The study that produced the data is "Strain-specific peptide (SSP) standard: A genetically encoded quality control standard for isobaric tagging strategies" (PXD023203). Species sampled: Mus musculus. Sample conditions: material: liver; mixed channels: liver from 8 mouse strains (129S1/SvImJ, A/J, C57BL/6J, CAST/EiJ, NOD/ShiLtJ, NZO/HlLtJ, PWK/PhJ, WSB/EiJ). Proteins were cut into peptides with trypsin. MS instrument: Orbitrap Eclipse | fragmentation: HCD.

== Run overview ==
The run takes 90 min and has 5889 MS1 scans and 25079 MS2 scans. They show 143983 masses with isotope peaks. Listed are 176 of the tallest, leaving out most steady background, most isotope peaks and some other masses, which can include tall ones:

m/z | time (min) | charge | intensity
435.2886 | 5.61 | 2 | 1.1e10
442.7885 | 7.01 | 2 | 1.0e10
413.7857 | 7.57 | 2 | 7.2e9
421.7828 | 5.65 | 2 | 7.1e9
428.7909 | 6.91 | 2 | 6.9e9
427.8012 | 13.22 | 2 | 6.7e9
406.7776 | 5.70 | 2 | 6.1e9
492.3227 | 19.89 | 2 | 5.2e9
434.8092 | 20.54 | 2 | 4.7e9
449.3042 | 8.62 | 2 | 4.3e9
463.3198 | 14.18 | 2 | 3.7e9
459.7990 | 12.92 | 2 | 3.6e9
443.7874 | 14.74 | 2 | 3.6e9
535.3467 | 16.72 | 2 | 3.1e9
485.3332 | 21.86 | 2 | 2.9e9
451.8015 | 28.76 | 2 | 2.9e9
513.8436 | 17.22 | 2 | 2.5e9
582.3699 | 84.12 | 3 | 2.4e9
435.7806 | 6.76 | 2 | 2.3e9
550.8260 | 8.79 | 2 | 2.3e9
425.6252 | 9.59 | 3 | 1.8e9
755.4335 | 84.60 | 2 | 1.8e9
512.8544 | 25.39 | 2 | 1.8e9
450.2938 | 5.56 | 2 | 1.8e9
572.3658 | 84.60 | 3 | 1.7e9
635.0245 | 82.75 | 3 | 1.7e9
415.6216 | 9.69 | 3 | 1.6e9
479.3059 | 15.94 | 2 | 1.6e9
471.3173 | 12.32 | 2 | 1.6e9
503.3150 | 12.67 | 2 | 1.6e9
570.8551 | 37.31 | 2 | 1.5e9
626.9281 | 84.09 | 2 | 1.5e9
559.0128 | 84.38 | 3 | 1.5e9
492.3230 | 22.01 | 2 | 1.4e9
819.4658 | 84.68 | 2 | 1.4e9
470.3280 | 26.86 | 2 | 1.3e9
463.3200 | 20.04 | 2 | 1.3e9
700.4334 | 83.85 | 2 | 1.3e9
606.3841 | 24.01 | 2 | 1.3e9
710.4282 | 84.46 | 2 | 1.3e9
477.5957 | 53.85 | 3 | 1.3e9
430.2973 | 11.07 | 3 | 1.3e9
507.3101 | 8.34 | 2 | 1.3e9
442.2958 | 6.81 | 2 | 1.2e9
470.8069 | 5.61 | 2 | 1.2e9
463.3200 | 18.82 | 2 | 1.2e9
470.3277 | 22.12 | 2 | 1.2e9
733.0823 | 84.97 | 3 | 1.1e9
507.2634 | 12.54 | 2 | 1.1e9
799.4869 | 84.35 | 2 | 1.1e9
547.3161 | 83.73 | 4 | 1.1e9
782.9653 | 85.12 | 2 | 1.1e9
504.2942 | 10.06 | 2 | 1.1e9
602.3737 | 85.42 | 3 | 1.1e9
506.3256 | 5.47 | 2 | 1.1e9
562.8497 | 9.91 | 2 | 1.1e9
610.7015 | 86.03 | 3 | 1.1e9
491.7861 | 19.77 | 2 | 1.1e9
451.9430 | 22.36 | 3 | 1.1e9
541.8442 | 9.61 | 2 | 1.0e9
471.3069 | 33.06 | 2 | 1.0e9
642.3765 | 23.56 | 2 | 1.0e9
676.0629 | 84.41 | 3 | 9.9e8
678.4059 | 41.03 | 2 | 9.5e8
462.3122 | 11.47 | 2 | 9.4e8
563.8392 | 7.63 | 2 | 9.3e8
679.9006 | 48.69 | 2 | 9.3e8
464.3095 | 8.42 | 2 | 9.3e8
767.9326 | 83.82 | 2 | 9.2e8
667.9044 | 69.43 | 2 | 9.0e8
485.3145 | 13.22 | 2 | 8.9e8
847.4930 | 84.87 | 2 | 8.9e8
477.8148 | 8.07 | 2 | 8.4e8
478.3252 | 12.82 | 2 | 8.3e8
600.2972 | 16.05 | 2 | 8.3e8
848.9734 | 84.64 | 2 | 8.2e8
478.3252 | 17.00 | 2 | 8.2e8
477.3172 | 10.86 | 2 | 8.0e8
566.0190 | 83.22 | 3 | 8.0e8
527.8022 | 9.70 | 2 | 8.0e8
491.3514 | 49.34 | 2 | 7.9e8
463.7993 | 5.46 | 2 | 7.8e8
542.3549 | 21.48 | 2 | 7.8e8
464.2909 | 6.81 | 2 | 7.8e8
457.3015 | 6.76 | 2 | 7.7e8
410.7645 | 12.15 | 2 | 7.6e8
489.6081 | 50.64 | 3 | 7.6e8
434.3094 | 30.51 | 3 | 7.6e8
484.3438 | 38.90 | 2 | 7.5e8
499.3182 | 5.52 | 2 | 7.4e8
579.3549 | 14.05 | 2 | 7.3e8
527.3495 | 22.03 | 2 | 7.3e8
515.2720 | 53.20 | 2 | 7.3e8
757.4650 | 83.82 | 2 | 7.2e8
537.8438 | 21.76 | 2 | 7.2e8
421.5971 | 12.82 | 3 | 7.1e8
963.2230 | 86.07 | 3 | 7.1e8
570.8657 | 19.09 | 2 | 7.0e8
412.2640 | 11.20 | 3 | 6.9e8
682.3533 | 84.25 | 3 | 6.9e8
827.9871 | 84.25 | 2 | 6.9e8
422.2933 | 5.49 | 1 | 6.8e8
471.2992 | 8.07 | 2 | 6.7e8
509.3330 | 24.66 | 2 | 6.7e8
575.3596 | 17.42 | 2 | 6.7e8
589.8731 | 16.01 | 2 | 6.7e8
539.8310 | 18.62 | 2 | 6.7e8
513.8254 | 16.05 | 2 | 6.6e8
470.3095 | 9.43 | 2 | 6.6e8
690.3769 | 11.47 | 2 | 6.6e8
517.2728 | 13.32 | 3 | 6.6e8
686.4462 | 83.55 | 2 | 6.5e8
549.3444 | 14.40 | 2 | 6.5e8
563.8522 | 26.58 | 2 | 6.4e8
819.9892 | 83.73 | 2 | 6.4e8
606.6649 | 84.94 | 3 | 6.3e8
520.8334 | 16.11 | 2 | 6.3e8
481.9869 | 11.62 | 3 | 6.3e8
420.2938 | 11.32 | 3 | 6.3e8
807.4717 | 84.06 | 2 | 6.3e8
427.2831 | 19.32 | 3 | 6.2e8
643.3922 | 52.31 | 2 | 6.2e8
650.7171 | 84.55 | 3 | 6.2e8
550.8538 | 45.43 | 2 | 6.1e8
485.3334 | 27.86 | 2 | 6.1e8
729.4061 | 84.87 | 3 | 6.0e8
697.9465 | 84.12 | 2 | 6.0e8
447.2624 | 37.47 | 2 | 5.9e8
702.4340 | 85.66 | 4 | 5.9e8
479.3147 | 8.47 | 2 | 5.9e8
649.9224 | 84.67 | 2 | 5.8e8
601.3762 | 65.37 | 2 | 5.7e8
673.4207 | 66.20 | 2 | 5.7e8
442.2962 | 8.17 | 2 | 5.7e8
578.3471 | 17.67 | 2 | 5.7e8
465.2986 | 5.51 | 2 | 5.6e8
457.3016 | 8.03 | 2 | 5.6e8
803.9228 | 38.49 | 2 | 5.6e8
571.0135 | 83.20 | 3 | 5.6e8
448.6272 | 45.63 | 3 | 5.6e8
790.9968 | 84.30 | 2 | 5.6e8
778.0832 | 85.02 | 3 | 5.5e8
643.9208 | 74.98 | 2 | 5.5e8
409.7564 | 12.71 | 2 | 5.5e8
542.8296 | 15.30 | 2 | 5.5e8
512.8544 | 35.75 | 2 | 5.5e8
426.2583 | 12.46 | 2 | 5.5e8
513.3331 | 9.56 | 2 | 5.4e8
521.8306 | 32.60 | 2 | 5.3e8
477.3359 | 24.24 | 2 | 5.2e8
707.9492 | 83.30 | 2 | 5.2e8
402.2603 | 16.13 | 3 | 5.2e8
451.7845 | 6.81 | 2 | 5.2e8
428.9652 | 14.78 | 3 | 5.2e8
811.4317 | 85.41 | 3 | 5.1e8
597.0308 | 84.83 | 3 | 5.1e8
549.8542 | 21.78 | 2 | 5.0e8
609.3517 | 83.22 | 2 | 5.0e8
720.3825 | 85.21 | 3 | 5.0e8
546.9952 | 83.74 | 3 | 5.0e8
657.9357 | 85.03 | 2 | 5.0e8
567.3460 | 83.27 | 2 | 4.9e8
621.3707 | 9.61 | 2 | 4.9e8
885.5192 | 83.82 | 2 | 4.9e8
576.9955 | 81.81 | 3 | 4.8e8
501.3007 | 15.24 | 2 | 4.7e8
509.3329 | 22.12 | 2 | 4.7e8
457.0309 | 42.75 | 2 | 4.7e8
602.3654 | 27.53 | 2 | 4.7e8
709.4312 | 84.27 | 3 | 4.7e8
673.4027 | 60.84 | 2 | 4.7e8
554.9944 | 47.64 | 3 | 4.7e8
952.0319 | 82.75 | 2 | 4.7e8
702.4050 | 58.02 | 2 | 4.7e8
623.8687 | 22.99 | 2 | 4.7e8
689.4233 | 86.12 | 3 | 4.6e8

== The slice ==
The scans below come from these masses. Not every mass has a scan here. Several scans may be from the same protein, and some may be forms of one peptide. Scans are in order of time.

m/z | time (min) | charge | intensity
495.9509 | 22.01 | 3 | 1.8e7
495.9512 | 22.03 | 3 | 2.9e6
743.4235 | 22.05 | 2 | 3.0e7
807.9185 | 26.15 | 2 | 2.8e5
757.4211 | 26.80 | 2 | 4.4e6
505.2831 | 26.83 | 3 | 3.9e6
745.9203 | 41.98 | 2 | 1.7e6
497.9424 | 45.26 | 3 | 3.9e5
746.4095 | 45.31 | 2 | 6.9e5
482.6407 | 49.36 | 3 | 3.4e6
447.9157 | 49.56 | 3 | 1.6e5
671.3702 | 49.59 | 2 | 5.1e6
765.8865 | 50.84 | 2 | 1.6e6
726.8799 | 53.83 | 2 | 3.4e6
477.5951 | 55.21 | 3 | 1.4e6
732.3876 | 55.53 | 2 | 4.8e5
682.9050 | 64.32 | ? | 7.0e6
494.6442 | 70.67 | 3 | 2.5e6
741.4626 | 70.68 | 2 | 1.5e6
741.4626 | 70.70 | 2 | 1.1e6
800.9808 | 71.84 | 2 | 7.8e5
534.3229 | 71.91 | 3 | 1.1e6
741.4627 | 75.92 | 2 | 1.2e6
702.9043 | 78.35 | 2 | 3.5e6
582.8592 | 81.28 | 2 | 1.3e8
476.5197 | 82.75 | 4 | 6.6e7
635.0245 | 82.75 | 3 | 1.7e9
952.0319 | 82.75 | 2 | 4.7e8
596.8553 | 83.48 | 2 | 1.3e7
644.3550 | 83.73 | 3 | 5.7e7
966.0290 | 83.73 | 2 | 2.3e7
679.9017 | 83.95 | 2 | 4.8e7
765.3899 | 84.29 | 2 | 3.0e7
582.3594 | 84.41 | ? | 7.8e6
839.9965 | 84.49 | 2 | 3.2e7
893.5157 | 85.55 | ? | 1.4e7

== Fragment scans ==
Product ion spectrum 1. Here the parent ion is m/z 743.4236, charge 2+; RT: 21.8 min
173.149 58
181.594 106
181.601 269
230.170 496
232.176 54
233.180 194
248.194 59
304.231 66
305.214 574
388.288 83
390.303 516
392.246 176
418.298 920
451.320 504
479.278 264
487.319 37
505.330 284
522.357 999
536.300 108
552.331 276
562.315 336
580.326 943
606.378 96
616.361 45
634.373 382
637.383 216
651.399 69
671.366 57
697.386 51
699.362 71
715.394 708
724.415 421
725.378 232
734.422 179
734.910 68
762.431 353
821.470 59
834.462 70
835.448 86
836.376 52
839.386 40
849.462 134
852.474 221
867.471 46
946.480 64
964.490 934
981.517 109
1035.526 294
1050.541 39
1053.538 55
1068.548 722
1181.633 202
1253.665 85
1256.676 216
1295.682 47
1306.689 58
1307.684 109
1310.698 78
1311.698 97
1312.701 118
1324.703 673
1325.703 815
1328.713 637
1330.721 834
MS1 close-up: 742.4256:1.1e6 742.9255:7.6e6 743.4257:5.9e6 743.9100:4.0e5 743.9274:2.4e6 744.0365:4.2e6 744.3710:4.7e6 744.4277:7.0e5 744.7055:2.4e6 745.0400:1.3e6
Ion assignments: 305.214 cleaved tag | 390.303 a(1) | 418.298 b(1) | 451.320 y(1) | 487.319 b(2)-H2O | 505.330 b(2) | 522.357 y(2) | 606.378 a(3) | 616.361 b(3)-H2O | 634.373 b(3) | 637.383 y(3) | 724.415 y(4) | 734.422 parent-H2O^2 | 734.910 parent-NH3^2 | 762.431 b(4) | 821.470 a(5) | 834.462 y(5)-H2O | 835.448 y(5)-NH3 | 849.462 b(5) | 852.474 y(5) | 946.480 b(6)-H2O | 964.490 b(6) | 981.517 y(6) | 1035.526 b(7) | 1050.541 y(7)-H2O | 1068.548 y(7)
Sequences that fit:
* [+304.2071]-ISEQSDAK[+304.2071] [0.99]

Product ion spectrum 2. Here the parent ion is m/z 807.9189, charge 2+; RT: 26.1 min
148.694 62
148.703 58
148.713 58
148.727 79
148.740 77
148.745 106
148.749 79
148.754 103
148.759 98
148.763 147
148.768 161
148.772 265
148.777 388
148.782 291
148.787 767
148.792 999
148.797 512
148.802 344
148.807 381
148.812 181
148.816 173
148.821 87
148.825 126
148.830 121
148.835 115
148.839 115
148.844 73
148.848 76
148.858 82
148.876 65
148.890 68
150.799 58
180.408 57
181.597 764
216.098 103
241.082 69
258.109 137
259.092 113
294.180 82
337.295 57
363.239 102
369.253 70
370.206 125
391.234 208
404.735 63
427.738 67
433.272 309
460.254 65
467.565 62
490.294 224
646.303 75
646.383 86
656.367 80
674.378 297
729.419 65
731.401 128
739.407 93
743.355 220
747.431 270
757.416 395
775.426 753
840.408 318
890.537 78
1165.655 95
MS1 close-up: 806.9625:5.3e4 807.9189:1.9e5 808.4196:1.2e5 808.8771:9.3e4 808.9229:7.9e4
Ion assignments: 258.109 y(2)-H2O | 259.092 y(2)-NH3 | 294.180 internal PPV | 391.234 internal PPPV | 433.272 b(1) | 490.294 b(2) | 646.303 y(6) | 646.383 a(4) | 656.367 b(4)-H2O | 674.378 b(4) | 743.355 y(7) | 747.431 a(5) | 757.416 b(5)-H2O | 775.426 b(5) | 840.408 y(8) | 1165.655 b(9)
Sequences that fit:
* [+304.2071]-QGPSTPPPVSSQE [0.99]

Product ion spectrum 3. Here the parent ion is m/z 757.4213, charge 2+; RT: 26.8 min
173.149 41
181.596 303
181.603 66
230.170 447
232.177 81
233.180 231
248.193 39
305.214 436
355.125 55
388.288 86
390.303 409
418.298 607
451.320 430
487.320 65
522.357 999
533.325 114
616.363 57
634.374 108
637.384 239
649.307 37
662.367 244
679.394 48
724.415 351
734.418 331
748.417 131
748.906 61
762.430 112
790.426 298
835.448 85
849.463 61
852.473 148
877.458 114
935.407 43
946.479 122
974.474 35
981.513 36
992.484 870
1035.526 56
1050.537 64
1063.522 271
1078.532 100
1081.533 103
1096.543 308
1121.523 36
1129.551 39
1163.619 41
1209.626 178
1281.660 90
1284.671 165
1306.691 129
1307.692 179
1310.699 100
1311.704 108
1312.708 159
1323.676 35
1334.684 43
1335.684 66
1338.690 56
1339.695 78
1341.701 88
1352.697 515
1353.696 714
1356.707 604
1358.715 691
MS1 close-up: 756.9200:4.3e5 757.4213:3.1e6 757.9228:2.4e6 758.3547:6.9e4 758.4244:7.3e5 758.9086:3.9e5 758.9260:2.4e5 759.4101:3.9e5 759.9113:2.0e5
Against scan 1, the neutral mass is about 28.00 Da heavier. Shared peaks include scan 1's b(1), y(1), y(2), y(3), y(4), y(5) and y(6). Shifted by that mass: that scan's b(2) to 533.325, b(3) to 662.367, b(4) to 790.426, b(5) to 877.458, b(6) to 992.484.
Ion assignments: 305.214 cleaved tag | 390.303 a(1) | 418.298 b(1) | 451.320 y(1) | 522.357 y(2) | 533.325 b(2) | 634.374 a(3) | 637.384 y(3) | 662.367 b(3) | 724.415 y(4) | 748.417 parent-H2O^2 | 748.906 parent-NH3^2 | 762.430 a(4) | 790.426 b(4) | 835.448 y(5)-NH3 | 849.463 a(5) | 852.473 y(5) | 877.458 b(5) | 974.474 b(6)-H2O | 981.513 y(6) | 992.484 b(6) | 1035.526 a(7) | 1063.522 b(7) | 1078.532 y(7)-H2O | 1096.543 y(7)
Sequences that fit:
* [+304.2071]-IS[+27.9949]EQSDAK[+304.2071] [0.90]

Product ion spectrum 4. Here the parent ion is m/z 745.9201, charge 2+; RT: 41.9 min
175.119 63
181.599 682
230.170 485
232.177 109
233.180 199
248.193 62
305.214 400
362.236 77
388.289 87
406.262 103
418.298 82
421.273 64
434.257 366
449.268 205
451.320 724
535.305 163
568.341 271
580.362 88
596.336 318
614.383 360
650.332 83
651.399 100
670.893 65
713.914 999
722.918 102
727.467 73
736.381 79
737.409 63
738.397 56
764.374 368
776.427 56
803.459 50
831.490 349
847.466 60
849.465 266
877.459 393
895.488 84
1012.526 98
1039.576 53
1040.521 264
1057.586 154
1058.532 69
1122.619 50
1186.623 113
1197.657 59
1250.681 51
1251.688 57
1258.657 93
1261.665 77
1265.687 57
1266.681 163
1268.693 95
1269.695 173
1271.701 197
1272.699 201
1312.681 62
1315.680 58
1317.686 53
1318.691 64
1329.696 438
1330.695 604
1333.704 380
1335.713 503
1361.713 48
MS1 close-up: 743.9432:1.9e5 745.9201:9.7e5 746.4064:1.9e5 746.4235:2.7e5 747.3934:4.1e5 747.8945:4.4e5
Ion assignments: 305.214 cleaved tag | 406.262 a(1) | 434.257 b(1) | 451.320 y(1) | 535.305 b(2) | 614.383 y(2) | 650.332 b(3) | 727.467 y(3) | 736.381 a(4) | 737.409 parent-NH3^2 | 764.374 b(4) | 849.465 a(5) | 877.459 b(5) | 1012.526 a(6) | 1039.576 y(6)-H2O | 1040.521 b(6) | 1057.586 y(6)
Sequences that fit:
* [+304.2071]-ETS[+27.9949]NLYK[+304.2071] [0.90]

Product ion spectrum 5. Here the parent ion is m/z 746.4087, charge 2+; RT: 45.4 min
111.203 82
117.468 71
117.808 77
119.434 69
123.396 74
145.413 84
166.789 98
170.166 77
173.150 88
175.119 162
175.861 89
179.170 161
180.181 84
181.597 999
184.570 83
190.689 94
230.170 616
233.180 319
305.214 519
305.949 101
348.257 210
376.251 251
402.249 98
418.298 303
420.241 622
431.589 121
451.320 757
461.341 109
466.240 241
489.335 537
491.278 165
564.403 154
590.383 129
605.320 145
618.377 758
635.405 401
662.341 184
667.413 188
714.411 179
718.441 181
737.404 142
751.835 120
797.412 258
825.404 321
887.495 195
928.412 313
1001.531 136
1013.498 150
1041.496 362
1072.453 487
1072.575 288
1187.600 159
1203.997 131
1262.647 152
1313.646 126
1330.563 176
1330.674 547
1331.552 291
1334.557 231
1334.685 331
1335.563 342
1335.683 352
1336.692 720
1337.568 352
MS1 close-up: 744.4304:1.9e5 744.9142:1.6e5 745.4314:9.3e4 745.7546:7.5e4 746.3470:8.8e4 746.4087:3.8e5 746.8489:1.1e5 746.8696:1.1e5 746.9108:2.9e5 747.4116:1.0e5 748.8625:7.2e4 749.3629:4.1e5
Ion assignments: 305.214 cleaved tag | 420.241 b(1) | 451.320 y(1) | 491.278 b(2) | 564.403 y(2) | 605.320 b(3) | 662.341 b(4) | 667.413 y(3) | 737.404 parent-H2O^2 | 797.412 a(5) | 825.404 b(5) | 887.495 y(5) | 928.412 b(6) | 1001.531 y(6) | 1013.498 a(7) | 1041.496 b(7) | 1072.575 y(7)
Sequences that fit:
* [+304.2071]-DANGYCIK[+304.2071] [0.99]

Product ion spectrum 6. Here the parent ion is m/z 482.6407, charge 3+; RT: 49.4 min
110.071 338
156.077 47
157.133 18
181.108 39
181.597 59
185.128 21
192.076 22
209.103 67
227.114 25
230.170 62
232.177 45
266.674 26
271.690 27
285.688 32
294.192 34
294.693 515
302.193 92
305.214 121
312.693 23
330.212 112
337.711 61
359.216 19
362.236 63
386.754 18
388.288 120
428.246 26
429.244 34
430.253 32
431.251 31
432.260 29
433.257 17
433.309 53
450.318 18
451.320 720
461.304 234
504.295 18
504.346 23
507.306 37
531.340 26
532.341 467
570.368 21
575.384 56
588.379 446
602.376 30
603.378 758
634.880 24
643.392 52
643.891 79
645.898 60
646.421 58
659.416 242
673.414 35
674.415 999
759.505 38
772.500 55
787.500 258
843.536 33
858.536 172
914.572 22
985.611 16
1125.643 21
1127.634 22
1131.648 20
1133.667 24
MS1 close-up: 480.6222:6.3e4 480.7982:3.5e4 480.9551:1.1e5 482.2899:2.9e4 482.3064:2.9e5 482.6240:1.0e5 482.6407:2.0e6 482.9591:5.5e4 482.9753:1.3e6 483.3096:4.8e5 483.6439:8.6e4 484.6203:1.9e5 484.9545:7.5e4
Ion assignments: 110.071 imm(H) | 157.133 internal AL-CO | 181.108 internal AH-CO | 185.128 internal AL | 209.103 internal AH | 294.693 y(2)^2 | 305.214 cleaved tag | 330.212 y(3)^2 | 362.236 b(1) | 386.754 y(4)^2 | 433.309 a(2) | 451.320 y(1) | 461.304 b(2) | 504.346 a(3) | 532.341 b(3) | 570.368 y(2)-H2O | 575.384 a(4) | 588.379 y(2) | 603.378 b(4) | 646.421 a(5) | 659.416 y(3) | 674.415 b(5) | 759.505 a(6) | 772.500 y(4) | 787.500 b(6) | 843.536 y(5) | 858.536 b(7) | 914.572 y(6) | 985.611 y(7)
Sequences that fit:
* [+304.2071]-GVAAALAHK[+304.2071] [0.99]

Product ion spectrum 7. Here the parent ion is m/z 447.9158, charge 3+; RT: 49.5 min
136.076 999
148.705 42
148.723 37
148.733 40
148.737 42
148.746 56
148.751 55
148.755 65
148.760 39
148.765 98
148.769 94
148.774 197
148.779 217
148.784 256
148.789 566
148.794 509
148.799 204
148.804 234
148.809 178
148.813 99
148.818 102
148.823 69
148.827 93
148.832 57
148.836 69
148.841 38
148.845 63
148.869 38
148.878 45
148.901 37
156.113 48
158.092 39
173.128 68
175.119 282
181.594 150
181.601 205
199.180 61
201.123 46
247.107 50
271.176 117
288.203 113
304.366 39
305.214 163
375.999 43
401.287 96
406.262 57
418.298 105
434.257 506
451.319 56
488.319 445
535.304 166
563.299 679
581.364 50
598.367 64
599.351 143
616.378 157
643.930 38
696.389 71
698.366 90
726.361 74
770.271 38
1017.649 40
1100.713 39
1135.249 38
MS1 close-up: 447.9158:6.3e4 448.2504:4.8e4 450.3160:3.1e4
Ion assignments: 136.076 imm(Y) | 158.092 y(1)-NH3 | 173.128 internal SL-CO | 175.119 y(1) | 201.123 internal SL | 271.176 y(2)-NH3 | 288.203 y(2) | 305.214 cleaved tag | 401.287 y(3) | 406.262 a(1) | 434.257 b(1) | 488.319 y(4) | 535.304 a(2) | 563.299 b(2) | 598.367 y(5)-H2O | 599.351 y(5)-NH3 | 616.378 y(5) | 698.366 a(3) | 726.361 b(3)
Sequences that fit:
* [+304.2071]-EEYQSLIR [0.99]

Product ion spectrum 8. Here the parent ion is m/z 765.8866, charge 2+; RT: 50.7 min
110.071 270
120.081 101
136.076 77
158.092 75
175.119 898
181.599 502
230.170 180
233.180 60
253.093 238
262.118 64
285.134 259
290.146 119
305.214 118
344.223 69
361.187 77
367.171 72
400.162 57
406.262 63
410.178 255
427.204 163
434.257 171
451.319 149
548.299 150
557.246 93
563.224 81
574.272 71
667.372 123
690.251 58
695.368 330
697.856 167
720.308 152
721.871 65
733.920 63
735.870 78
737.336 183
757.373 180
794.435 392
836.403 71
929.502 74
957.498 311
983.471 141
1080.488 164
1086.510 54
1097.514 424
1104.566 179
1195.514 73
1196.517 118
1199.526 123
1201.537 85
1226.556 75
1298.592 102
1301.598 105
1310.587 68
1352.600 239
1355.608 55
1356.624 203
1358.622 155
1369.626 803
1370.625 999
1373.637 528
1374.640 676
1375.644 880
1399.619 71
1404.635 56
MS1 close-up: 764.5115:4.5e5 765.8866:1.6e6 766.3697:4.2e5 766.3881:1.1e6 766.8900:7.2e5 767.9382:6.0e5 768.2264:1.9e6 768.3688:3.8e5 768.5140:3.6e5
Ion assignments: 110.071 imm(H) | 120.081 imm(F) | 136.076 imm(Y) | 158.092 y(1)-NH3 | 175.119 y(1) | 253.093 internal HD | 262.118 internal NF | 285.134 internal FH | 290.146 y(2) | 305.214 cleaved tag | 361.187 internal NFV | 400.162 internal FHD | 406.262 a(1) | 410.178 y(3)-NH3 | 427.204 y(3) | 434.257 b(1) | 548.299 b(2) | 557.246 y(4)-NH3 | 563.224 internal YFHD | 574.272 y(4) | 667.372 a(3) | 695.368 b(3) | 720.308 y(5)-NH3 | 737.336 y(5) | 757.373 parent-NH3^2 | 794.435 b(4) | 836.403 y(6) | 929.502 a(5) | 957.498 b(5) | 983.471 y(7) | 1080.488 y(8)-NH3 | 1097.514 y(8) | 1104.566 b(6)
Sequences that fit:
* [+304.2071]-ENFVYFHDR [0.99]

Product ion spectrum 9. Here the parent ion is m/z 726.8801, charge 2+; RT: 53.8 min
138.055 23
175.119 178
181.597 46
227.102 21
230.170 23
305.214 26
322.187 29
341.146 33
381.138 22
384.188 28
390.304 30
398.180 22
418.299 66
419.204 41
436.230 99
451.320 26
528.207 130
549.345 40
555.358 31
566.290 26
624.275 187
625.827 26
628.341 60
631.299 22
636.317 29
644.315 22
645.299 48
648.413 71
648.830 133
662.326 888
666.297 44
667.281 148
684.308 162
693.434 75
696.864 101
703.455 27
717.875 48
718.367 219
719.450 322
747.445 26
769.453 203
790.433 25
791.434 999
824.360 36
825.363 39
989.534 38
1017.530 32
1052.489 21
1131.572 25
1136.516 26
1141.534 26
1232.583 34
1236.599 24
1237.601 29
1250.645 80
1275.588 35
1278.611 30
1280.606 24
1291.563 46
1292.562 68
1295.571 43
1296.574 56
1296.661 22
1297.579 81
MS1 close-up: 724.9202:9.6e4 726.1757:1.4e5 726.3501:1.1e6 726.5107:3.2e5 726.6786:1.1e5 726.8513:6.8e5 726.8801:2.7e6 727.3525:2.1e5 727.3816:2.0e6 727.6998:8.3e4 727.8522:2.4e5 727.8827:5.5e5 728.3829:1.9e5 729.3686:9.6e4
Ion assignments: 175.119 y(1) | 227.102 internal PE | 305.214 cleaved tag | 322.187 y(2) | 341.146 internal PEN | 390.304 a(1) | 418.299 b(1) | 419.204 y(3)-NH3 | 436.230 y(3) | 555.358 b(2) | 566.290 b(7)^2 | 644.315 y(5)-H2O | 645.299 y(5)-NH3 | 662.326 y(5) | 717.875 parent-H2O^2 | 718.367 parent-NH3^2 | 791.434 b(4) | 989.534 a(6) | 1017.530 b(6) | 1131.572 b(7)
Sequences that fit:
* [+304.2071]-LHVDPENFR plus a sodium ion in place of a proton (+21.982 Da), site not determined [0.90]

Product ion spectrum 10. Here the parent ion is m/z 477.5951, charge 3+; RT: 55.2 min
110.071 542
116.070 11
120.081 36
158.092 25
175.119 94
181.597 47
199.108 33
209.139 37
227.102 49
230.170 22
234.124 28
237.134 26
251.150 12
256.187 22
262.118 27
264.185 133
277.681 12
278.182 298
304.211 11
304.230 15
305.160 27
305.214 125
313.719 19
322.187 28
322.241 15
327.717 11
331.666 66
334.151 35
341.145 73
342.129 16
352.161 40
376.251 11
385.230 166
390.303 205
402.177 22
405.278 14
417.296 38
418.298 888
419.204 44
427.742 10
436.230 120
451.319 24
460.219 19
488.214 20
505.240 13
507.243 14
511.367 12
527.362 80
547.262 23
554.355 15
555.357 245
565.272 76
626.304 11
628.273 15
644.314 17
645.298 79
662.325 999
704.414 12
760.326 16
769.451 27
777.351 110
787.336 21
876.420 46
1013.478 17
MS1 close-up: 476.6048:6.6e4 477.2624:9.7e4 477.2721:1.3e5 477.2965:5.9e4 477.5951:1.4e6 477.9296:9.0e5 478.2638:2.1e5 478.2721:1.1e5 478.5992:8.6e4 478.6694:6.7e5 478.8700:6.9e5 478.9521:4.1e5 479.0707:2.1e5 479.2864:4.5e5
Relative to scan 9, the neutral mass is about 21.98 Da lighter. Recurring here: scan 9's b(1), b(2), y(1), y(2), y(3) and y(5). Moved by the same mass: that scan's b(4) to 769.451.
Ion assignments: 110.071 imm(H) | 120.081 imm(F) | 158.092 y(1)-NH3 | 175.119 y(1) | 199.108 internal PE-CO | 209.139 internal HV-CO | 227.102 internal PE | 234.124 internal NF-CO | 237.134 internal HV | 262.118 internal NF | 278.182 b(2)^2 | 305.160 y(2)-NH3 | 305.214 cleaved tag | 322.187 y(2) | 327.717 b(3)^2 | 331.666 y(5)^2 | 341.145 internal PEN | 342.129 internal DPE | 352.161 internal HVD | 385.230 b(4)^2 | 390.303 a(1) | 418.298 b(1) | 419.204 y(3)-NH3 | 436.230 y(3) | 488.214 internal PENF | 507.243 y(8)^2 | 527.362 a(2) | 547.262 y(4)-H2O | 555.357 b(2) | 565.272 y(4) | 644.314 y(5)-H2O | 645.298 y(5)-NH3 | 662.325 y(5) | 760.326 y(6)-NH3 | 769.451 b(4) | 777.351 y(6) | 876.420 y(7) | 1013.478 y(8)
Sequences that fit:
* [+304.2071]-LHVDPENFR [0.99]

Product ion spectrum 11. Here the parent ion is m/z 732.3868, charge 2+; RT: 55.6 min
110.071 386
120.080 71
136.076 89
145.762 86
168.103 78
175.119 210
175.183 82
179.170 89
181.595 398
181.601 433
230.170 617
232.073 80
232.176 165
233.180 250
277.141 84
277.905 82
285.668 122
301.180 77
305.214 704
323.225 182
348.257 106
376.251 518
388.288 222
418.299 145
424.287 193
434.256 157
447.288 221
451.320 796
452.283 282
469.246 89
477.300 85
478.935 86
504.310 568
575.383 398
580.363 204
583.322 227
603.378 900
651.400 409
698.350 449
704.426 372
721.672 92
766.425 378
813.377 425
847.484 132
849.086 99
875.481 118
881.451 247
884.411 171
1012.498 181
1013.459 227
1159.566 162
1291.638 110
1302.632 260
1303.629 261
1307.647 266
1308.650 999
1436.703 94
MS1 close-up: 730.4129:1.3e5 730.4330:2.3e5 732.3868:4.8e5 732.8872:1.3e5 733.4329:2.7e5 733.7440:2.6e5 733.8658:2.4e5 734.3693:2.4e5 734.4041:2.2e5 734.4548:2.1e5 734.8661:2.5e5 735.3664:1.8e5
Ion assignments: 120.080 imm(F) | 305.214 cleaved tag | 424.287 a(1) | 451.320 y(1) | 452.283 b(1) | 580.363 y(2) | 583.322 b(2) | 651.400 y(3) | 698.350 b(3) | 766.425 y(4) | 813.377 b(4) | 881.451 y(5) | 884.411 b(5) | 1012.498 y(6) | 1013.459 b(6)
Sequences that fit:
* [+304.2071]-FMDDAEK[+304.2071] [0.99]

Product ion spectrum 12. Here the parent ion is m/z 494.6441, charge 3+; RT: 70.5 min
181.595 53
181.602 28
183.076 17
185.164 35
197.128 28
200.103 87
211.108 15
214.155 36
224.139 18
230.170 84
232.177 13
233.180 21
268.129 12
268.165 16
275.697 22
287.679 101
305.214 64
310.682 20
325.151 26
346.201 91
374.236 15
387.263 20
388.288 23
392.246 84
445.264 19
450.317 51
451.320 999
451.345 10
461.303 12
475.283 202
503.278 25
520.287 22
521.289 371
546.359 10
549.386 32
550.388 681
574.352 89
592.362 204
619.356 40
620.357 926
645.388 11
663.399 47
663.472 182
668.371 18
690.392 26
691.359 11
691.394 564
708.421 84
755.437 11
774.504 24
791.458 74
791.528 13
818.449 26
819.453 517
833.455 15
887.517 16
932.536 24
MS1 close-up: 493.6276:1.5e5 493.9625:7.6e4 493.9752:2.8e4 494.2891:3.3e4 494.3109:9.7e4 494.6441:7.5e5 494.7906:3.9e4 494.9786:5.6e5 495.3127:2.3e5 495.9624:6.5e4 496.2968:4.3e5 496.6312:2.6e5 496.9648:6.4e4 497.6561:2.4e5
Ion assignments: 200.103 internal AQ | 275.697 y(2)^2 | 305.214 cleaved tag | 392.246 b(1) | 451.320 y(1) | 503.278 b(2)-H2O | 521.289 b(2) | 550.388 y(2) | 592.362 a(3) | 620.357 b(3) | 663.399 a(4) | 663.472 y(3) | 691.394 b(4) | 774.504 y(4)-NH3 | 791.458 a(5) | 791.528 y(4) | 819.453 b(5) | 932.536 b(6)
Sequences that fit:
* [+304.2071]-ST[+27.9949]VAQLVK[+304.2071] [0.85]

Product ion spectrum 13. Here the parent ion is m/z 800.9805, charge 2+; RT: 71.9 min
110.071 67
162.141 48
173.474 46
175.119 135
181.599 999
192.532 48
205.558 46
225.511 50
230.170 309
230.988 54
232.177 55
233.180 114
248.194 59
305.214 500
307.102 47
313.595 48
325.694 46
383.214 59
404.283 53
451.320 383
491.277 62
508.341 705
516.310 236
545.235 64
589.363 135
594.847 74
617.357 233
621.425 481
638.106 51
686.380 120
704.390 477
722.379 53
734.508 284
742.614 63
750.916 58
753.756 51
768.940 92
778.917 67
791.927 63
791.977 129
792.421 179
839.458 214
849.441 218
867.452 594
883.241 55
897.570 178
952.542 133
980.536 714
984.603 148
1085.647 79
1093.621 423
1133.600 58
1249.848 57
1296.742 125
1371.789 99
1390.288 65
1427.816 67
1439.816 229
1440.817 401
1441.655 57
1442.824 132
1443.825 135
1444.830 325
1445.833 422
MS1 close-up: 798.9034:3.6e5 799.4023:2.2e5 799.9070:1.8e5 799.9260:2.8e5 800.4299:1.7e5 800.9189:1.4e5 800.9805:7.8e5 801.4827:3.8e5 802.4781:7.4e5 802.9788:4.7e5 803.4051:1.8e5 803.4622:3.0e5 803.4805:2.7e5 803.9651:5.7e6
Ion assignments: 305.214 cleaved tag | 451.320 y(1) | 508.341 y(2) | 516.310 b(2) | 589.363 a(3) | 617.357 b(3) | 621.425 y(3) | 686.380 b(4)-H2O | 704.390 b(4) | 734.508 y(4) | 791.977 parent-H2O^2 | 839.458 a(5) | 849.441 b(5)-H2O | 867.452 b(5) | 897.570 y(5) | 952.542 a(6) | 980.536 b(6) | 984.603 y(6) | 1085.647 y(7) | 1093.621 b(7)
Sequences that fit:
* [+304.2071]-PNTSYIIGK[+304.2071] [0.99]

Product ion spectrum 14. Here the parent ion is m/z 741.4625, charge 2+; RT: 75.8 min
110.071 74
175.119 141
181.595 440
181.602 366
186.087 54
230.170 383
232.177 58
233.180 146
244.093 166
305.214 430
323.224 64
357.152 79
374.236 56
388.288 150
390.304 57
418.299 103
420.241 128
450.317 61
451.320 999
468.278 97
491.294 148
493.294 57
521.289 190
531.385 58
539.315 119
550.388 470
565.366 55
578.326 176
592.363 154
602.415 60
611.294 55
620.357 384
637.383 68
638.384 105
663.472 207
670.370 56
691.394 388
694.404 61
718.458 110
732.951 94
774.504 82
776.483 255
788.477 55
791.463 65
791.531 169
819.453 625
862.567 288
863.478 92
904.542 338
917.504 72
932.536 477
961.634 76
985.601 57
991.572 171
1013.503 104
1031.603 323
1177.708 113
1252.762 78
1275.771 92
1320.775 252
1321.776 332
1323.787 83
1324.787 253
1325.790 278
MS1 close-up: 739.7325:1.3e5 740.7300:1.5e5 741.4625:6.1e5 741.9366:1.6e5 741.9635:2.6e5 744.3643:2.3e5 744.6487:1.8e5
The same neutral mass as scan 12, in a different charge state, but 5 min later. A modification may sit on another residue here, which would move the fragments between the two sites. The peaks in common include scan 12's b(3), b(4), b(5), b(6), y(1), y(2), y(3) and y(4).
Ion assignments: 305.214 cleaved tag | 420.241 b(1) | 451.320 y(1) | 493.294 a(2) | 521.289 b(2) | 550.388 y(2) | 592.363 a(3) | 620.357 b(3) | 663.472 y(3) | 691.394 b(4) | 732.951 parent-NH3^2 | 774.504 y(4)-NH3 | 791.463 a(5) | 791.531 y(4) | 819.453 b(5) | 862.567 y(5) | 904.542 a(6) | 932.536 b(6) | 961.634 y(6) | 1031.603 b(7)
Sequences that fit:
* [+304.2071]-S[+27.9949]TVAQLVK[+304.2071] [0.85]
* [+304.2071]-ST[+27.9949]VAQLVK[+304.2071] [0.05]
Same sequence; the site is what is uncertain.

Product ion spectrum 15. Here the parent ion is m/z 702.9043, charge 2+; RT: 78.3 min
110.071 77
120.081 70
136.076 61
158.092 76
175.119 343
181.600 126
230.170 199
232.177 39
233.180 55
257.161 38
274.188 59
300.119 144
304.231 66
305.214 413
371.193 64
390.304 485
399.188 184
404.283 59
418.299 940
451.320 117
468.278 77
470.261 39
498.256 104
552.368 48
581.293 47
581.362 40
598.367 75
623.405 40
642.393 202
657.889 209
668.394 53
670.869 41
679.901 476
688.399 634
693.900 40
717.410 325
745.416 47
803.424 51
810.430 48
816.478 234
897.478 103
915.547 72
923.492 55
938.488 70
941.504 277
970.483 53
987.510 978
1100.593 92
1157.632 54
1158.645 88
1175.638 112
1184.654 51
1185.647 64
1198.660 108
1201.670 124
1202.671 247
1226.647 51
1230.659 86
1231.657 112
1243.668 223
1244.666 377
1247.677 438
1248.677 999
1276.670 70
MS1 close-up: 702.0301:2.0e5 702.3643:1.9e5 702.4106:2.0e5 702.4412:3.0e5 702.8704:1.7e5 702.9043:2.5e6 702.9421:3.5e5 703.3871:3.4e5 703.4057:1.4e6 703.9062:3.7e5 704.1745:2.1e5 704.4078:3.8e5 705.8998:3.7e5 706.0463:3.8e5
Ion assignments: 158.092 y(1)-NH3 | 175.119 y(1) | 257.161 y(2)-NH3 | 274.188 y(2) | 300.119 internal PSD | 305.214 cleaved tag | 390.304 a(1) | 399.188 internal PSDV | 418.299 b(1) | 498.256 internal PSDVV | 688.399 y(6) | 693.900 parent-H2O^2 | 717.410 b(4) | 803.424 y(7) | 816.478 b(5) | 915.547 b(6) | 970.483 y(9)-NH3 | 987.510 y(9)
Sequences that fit:
* [+304.2071]-LPSDVVTS[+27.9949]VR [0.50]
* [+304.2071]-LPSDVVT[+27.9949]SVR [0.40]
Same sequence; the site is what is uncertain.

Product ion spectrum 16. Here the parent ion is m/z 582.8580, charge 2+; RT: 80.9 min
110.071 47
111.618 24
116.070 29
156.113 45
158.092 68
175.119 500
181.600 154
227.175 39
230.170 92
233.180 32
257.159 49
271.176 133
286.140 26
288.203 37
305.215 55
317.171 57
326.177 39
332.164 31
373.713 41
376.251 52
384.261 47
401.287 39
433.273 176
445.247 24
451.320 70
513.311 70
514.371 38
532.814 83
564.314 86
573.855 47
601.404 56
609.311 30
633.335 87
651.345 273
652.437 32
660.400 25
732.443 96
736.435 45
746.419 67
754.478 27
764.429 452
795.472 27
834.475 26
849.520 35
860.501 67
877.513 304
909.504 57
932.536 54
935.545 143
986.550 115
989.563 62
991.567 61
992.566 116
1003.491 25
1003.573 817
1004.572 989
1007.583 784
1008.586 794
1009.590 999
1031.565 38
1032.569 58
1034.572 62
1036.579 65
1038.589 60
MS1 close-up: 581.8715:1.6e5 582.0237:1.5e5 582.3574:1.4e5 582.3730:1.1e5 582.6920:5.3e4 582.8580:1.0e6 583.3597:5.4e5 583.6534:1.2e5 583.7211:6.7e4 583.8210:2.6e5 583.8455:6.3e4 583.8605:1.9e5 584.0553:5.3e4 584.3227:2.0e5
Ion assignments: 158.092 y(1)-NH3 | 175.119 y(1) | 271.176 y(2)-NH3 | 288.203 y(2) | 305.215 cleaved tag | 332.164 internal MSL | 384.261 y(3)-NH3 | 401.287 y(3) | 433.273 b(1) | 445.247 internal MSLL | 514.371 y(4) | 564.314 b(2) | 573.855 parent-H2O^2 | 601.404 y(5) | 633.335 b(3)-H2O | 651.345 b(3) | 732.443 y(6) | 736.435 a(4) | 746.419 b(4)-H2O | 764.429 b(4) | 849.520 a(5) | 877.513 b(5)
Sequences that fit:
* [+304.2071]-QMSLLLR [0.99]

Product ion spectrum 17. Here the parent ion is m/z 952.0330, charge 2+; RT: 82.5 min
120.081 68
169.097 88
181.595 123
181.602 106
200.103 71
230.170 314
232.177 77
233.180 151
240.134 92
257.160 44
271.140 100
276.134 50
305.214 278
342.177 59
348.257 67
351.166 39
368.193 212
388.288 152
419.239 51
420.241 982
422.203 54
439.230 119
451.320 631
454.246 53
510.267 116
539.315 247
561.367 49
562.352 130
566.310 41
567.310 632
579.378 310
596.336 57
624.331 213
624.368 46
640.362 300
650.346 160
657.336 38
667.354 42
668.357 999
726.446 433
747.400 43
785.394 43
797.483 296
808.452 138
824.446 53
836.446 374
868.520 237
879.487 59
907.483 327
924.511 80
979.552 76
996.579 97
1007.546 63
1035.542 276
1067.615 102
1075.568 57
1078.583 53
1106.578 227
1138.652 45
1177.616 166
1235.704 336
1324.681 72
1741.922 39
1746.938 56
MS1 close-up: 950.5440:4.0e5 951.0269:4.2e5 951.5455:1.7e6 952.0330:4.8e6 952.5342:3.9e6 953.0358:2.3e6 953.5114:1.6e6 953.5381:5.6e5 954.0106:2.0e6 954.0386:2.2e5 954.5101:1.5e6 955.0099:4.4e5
Ion assignments: 120.081 imm(F) | 169.097 internal PA | 200.103 internal AQ | 240.134 internal PAA | 271.140 internal AAQ | 276.134 internal FQ | 305.214 cleaved tag | 342.177 internal AAQA | 368.193 internal PAAQ | 420.241 b(1) | 439.230 internal PAAQA | 451.320 y(1) | 510.267 internal PAAQAA | 539.315 a(2) | 561.367 y(2)-H2O | 562.352 y(2)-NH3 | 567.310 b(2) | 579.378 y(2) | 640.362 a(3) | 650.346 b(3)-H2O | 668.357 b(3) | 726.446 y(3) | 747.400 b(4)-H2O | 797.483 y(4) | 808.452 a(5) | 836.446 b(5) | 868.520 y(5) | 879.487 a(6) | 907.483 b(6) | 979.552 y(6)-NH3 | 996.579 y(6) | 1007.546 a(7) | 1035.542 b(7) | 1067.615 y(7) | 1078.583 a(8) | 1106.578 b(8) | 1138.652 y(8) | 1177.616 b(9) | 1235.704 y(9) | 1324.681 b(10)
Sequences that fit:
* [+304.2071]-DFTPAAQAAFQK[+304.2071] [0.99]

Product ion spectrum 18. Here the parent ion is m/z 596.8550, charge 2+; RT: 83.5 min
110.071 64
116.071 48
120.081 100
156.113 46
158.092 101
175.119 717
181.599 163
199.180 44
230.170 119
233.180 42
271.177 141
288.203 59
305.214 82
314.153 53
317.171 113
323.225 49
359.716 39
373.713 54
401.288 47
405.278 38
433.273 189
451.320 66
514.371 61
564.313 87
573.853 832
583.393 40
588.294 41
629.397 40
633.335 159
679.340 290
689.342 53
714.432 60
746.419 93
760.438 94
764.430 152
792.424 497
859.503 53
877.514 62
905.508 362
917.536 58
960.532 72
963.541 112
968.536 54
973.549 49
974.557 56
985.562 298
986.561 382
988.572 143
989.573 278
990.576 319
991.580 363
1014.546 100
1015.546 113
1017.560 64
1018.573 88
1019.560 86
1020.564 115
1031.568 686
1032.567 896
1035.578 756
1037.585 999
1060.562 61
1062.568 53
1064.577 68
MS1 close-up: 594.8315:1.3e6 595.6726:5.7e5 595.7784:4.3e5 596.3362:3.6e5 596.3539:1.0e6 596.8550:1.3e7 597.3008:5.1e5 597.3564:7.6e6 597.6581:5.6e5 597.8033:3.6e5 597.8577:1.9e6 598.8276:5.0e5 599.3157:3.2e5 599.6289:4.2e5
Against scan 16, this peptide measures about 27.99 Da heavier. Shared peaks include scan 16's b(1), b(2), y(1), y(2), y(3) and y(4). Shifted by that mass: scan 16's b(3) to 679.340, b(4) to 792.424, b(5) to 905.508, y(5) to 629.397, y(6) to 760.438.
Ion assignments: 158.092 y(1)-NH3 | 175.119 y(1) | 271.177 y(2)-NH3 | 288.203 y(2) | 305.214 cleaved tag | 401.288 y(3) | 405.278 a(1) | 433.273 b(1) | 514.371 y(4) | 564.313 b(2) | 629.397 y(5) | 679.340 b(3) | 760.438 y(6) | 764.430 a(4) | 792.424 b(4) | 877.514 a(5) | 905.508 b(5)
Sequences that fit:
* [+304.2071]-QMS[+27.9949]LLLR [0.90]

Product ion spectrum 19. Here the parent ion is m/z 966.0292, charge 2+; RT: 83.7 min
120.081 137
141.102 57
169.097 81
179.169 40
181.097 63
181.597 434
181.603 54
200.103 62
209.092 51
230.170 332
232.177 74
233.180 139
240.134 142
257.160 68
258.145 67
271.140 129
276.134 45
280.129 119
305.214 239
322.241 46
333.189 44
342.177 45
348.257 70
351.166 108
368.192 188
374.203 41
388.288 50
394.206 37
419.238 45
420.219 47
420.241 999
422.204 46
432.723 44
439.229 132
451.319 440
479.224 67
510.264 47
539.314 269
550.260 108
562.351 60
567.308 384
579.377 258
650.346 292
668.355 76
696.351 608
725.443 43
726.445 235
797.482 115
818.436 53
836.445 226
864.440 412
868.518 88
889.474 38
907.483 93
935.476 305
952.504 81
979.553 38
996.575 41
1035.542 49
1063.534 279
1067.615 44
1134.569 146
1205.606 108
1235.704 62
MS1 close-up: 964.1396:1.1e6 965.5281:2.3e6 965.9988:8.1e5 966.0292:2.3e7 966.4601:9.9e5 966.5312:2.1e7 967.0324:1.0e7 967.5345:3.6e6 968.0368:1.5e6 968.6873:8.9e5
Against scan 17, this peptide measures about 27.99 Da heavier. Recurring here: that scan's y(1), y(2), y(3), y(4), y(5), y(6), y(7) and y(9). Shifted by that mass: scan 17's b(3) to 696.351, b(5) to 864.440, b(6) to 935.476, b(7) to 1063.534, b(8) to 1134.569.
Ion assignments: 120.081 imm(F) | 141.102 internal PA-CO | 169.097 internal PA | 200.103 internal AQ | 240.134 internal PAA | 271.140 internal AAQ | 276.134 internal FQ | 305.214 cleaved tag | 342.177 internal AAQA | 368.192 internal PAAQ | 420.241 b(1) | 439.229 internal PAAQA | 451.319 y(1) | 510.264 internal PAAQAA | 539.314 a(2) | 562.351 y(2)-NH3 | 567.308 b(2) | 579.377 y(2) | 668.355 a(3) | 696.351 b(3) | 726.445 y(3) | 797.482 y(4) | 836.445 a(5) | 864.440 b(5) | 868.518 y(5) | 907.483 a(6) | 935.476 b(6) | 979.553 y(6)-NH3 | 996.575 y(6) | 1035.542 a(7) | 1063.534 b(7) | 1067.615 y(7) | 1134.569 b(8) | 1205.606 b(9) | 1235.704 y(9)
Sequences that fit:
* [+304.2071]-DFT[+27.9949]PAAQAAFQK[+304.2071] [0.90]

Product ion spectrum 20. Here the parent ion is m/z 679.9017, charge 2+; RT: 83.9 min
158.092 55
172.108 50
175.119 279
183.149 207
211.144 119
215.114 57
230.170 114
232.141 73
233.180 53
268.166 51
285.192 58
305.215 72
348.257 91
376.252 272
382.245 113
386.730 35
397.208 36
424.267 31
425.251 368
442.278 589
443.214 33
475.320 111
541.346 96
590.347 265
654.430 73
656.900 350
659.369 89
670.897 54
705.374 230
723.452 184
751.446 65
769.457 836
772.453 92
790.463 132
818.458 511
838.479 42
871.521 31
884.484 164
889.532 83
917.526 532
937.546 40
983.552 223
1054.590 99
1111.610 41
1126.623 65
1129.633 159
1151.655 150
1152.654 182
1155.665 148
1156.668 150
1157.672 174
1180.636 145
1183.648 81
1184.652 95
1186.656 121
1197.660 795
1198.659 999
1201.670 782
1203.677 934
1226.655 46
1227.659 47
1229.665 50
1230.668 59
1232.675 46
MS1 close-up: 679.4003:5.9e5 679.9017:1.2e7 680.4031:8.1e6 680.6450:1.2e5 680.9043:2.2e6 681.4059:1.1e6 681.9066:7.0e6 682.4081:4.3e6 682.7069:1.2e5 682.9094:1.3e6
Ion assignments: 158.092 y(1)-NH3 | 175.119 y(1) | 183.149 internal PI-CO | 211.144 internal PI | 215.114 y(2)-NH3 | 232.141 y(2) | 268.166 internal PIG | 305.215 cleaved tag | 348.257 a(1) | 376.252 b(1) | 424.267 y(4)-H2O | 425.251 y(4)-NH3 | 442.278 y(4) | 443.214 internal VDS[+27.9949]L | 475.320 b(2) | 541.346 y(5) | 590.347 b(3) | 654.430 y(6) | 670.897 parent-H2O^2 | 705.374 b(4) | 751.446 y(7)-H2O | 769.457 y(7) | 790.463 a(5) | 818.458 b(5) | 884.484 y(8) | 889.532 a(6) | 917.526 b(6) | 983.552 y(9)
Sequences that fit:
* [+304.2071]-AVDS[+27.9949]LVPIGR [0.90]

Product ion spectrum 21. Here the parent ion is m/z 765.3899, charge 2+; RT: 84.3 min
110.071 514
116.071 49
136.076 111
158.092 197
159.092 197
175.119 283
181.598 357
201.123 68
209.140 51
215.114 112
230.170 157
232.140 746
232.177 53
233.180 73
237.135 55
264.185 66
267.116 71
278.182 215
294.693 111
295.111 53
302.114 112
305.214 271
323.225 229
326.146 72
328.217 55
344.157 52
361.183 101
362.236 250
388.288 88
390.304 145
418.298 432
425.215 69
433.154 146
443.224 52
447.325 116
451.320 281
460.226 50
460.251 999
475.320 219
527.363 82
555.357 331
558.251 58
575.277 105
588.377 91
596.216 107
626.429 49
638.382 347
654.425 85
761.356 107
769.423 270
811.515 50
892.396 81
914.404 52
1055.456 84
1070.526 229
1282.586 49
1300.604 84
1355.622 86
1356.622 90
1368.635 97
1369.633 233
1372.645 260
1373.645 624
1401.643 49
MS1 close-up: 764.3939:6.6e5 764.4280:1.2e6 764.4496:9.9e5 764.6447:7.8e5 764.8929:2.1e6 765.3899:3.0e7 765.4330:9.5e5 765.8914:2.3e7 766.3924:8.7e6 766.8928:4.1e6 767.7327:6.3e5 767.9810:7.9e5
Ion assignments: 136.076 imm(Y) | 158.092 y(1)-NH3 | 159.092 imm(W) | 175.119 y(1) | 215.114 y(2)-NH3 | 232.140 y(2) | 267.116 internal YM-CO | 295.111 internal YM | 302.114 internal WD | 305.214 cleaved tag | 344.157 y(3)-NH3 | 361.183 y(3) | 362.236 b(1) | 433.154 internal MWD | 443.224 y(4)-NH3 | 447.325 a(2) | 460.251 y(4) | 475.320 b(2) | 558.251 y(5)-NH3 | 575.277 y(5) | 596.216 internal YMWD | 638.382 b(3) | 761.356 y(6) | 769.423 b(4) | 892.396 y(7) | 1055.456 y(8) | 1070.526 b(6)
Sequences that fit:
* [+304.2071]-GIYMWDVEGR [0.99]

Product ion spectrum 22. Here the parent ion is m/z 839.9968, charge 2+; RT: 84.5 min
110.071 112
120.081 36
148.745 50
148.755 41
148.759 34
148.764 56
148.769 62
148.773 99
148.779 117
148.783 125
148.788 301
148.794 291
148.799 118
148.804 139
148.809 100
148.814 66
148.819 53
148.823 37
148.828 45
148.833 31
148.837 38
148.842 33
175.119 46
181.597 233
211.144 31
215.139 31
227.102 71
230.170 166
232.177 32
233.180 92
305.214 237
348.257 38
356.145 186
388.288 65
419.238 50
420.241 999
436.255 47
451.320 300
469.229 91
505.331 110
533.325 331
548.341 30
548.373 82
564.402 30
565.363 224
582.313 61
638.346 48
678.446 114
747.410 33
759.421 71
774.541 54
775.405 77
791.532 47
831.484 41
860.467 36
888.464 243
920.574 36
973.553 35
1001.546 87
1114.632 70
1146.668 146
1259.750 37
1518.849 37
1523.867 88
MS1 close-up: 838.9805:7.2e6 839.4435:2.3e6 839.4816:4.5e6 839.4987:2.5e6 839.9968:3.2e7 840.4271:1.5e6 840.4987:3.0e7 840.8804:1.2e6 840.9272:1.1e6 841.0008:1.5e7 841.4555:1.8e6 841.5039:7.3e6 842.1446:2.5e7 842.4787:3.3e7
Ion assignments: 211.144 internal IP | 227.102 internal PE | 305.214 cleaved tag | 356.145 internal PEE | 420.241 b(1) | 451.320 y(1) | 469.229 internal IPEE | 505.331 a(2) | 533.325 b(2) | 548.341 y(2)-NH3 | 565.363 y(2) | 582.313 internal PEEIL | 678.446 y(3) | 759.421 b(4) | 791.532 y(4) | 831.484 parent-NH3^2 | 860.467 a(5) | 888.464 b(5) | 920.574 y(5) | 973.553 a(6) | 1001.546 b(6) | 1114.632 b(7) | 1146.668 y(7) | 1259.750 y(8)
Sequences that fit:
* [+304.2071]-DIPEEILNK[+304.2071] [0.99]

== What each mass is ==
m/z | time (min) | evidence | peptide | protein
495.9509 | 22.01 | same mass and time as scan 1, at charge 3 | [+304.2071]-ISEQSDAK[+304.2071] | Atp5f1a
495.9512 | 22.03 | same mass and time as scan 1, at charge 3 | [+304.2071]-ISEQSDAK[+304.2071] | Atp5f1a
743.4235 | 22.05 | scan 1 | [+304.2071]-ISEQSDAK[+304.2071] | Atp5f1a
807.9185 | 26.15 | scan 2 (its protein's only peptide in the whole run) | [+304.2071]-QGPSTPPPVSSQE | Marchf6 (rests on one peptide)
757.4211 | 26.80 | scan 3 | [+304.2071]-IS[+27.9949]EQSDAK[+304.2071] | Atp5f1a
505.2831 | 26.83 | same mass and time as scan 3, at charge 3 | [+304.2071]-IS[+27.9949]EQSDAK[+304.2071] | Atp5f1a
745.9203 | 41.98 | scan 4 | [+304.2071]-ETS[+27.9949]NLYK[+304.2071] | Nipsnap1
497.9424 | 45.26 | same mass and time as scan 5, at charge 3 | [+304.2071]-DANGYCIK[+304.2071] | Slc27a2
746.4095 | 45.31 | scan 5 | [+304.2071]-DANGYCIK[+304.2071] | Slc27a2
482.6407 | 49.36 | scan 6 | [+304.2071]-GVAAALAHK[+304.2071] | a variant or close relative of Hbb-b1
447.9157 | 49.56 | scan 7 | [+304.2071]-EEYQSLIR | Ufc1
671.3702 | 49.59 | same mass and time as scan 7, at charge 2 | [+304.2071]-EEYQSLIR | Ufc1
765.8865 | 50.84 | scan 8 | [+304.2071]-ENFVYFHDR | Slc27a2
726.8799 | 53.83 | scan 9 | [+304.2071]-LHVDPENFR, carrying a sodium ion in place of a proton (+21.982 Da) at an undetermined site | Hbb-b1 (or a close relative)
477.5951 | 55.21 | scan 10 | [+304.2071]-LHVDPENFR | Hbb-b1 (or a close relative)
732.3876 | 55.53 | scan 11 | [+304.2071]-FMDDAEK[+304.2071] | Slc27a2
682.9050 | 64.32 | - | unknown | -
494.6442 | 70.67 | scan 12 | [+304.2071]-ST[+27.9949]VAQLVK[+304.2071] | Atp5f1a
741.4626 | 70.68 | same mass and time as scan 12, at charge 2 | [+304.2071]-ST[+27.9949]VAQLVK[+304.2071] | Atp5f1a
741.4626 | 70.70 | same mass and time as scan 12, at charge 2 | [+304.2071]-ST[+27.9949]VAQLVK[+304.2071] | Atp5f1a
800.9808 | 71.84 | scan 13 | [+304.2071]-PNTSYIIGK[+304.2071] | C3
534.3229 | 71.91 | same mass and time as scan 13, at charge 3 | [+304.2071]-PNTSYIIGK[+304.2071] | C3
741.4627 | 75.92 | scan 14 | [+304.2071]-S[+27.9949]TVAQLVK[+304.2071] (site uncertain) | Atp5f1a
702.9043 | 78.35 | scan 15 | [+304.2071]-LPSDVVTS[+27.9949]VR (site uncertain) | Oat
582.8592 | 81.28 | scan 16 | [+304.2071]-QMSLLLR | Atp5f1a
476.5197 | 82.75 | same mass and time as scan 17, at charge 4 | [+304.2071]-DFTPAAQAAFQK[+304.2071] | Hbb-b1 (or a close relative)
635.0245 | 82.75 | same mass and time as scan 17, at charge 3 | [+304.2071]-DFTPAAQAAFQK[+304.2071] | Hbb-b1 (or a close relative)
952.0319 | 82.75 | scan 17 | [+304.2071]-DFTPAAQAAFQK[+304.2071] | Hbb-b1 (or a close relative)
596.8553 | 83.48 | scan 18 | [+304.2071]-QMS[+27.9949]LLLR | Atp5f1a
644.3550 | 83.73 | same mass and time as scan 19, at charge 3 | [+304.2071]-DFT[+27.9949]PAAQAAFQK[+304.2071] | Hbb-b1 (or a close relative)
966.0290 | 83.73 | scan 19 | [+304.2071]-DFT[+27.9949]PAAQAAFQK[+304.2071] | Hbb-b1 (or a close relative)
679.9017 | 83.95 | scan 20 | [+304.2071]-AVDS[+27.9949]LVPIGR | Atp5f1a
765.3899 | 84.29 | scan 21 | [+304.2071]-GIYMWDVEGR | Oat
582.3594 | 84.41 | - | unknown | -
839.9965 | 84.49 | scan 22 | [+304.2071]-DIPEEILNK[+304.2071] | Sult1d1
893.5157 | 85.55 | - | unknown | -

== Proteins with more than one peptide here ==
- Scans 1, 3, 12, 14, 16, 18 and 20: 4 peptides of ATP synthase F(1) complex subunit alpha, mitochondrial (Atp5f1a, Q03265). These scans cover residues 195-204, 254-261, 323-329 and 532-539 of its 553 residues.
- Scans 5, 8 and 11: 3 peptides of Long-chain fatty acid transport protein 2 (Slc27a2, O35488). These scans cover residues 409-416, 472-480 and 594-600 of its 620 residues.
- Scans 6, 9, 10, 17 and 19: 3 peptides of Hemoglobin subunit beta-1 (Hbb-b1, P02088) or of its close relatives.
- Scans 15 and 21: 2 peptides of Ornithine aminotransferase, mitochondrial (Oat, P29758). These scans cover residues 67-76 and 363-372 of its 439 residues.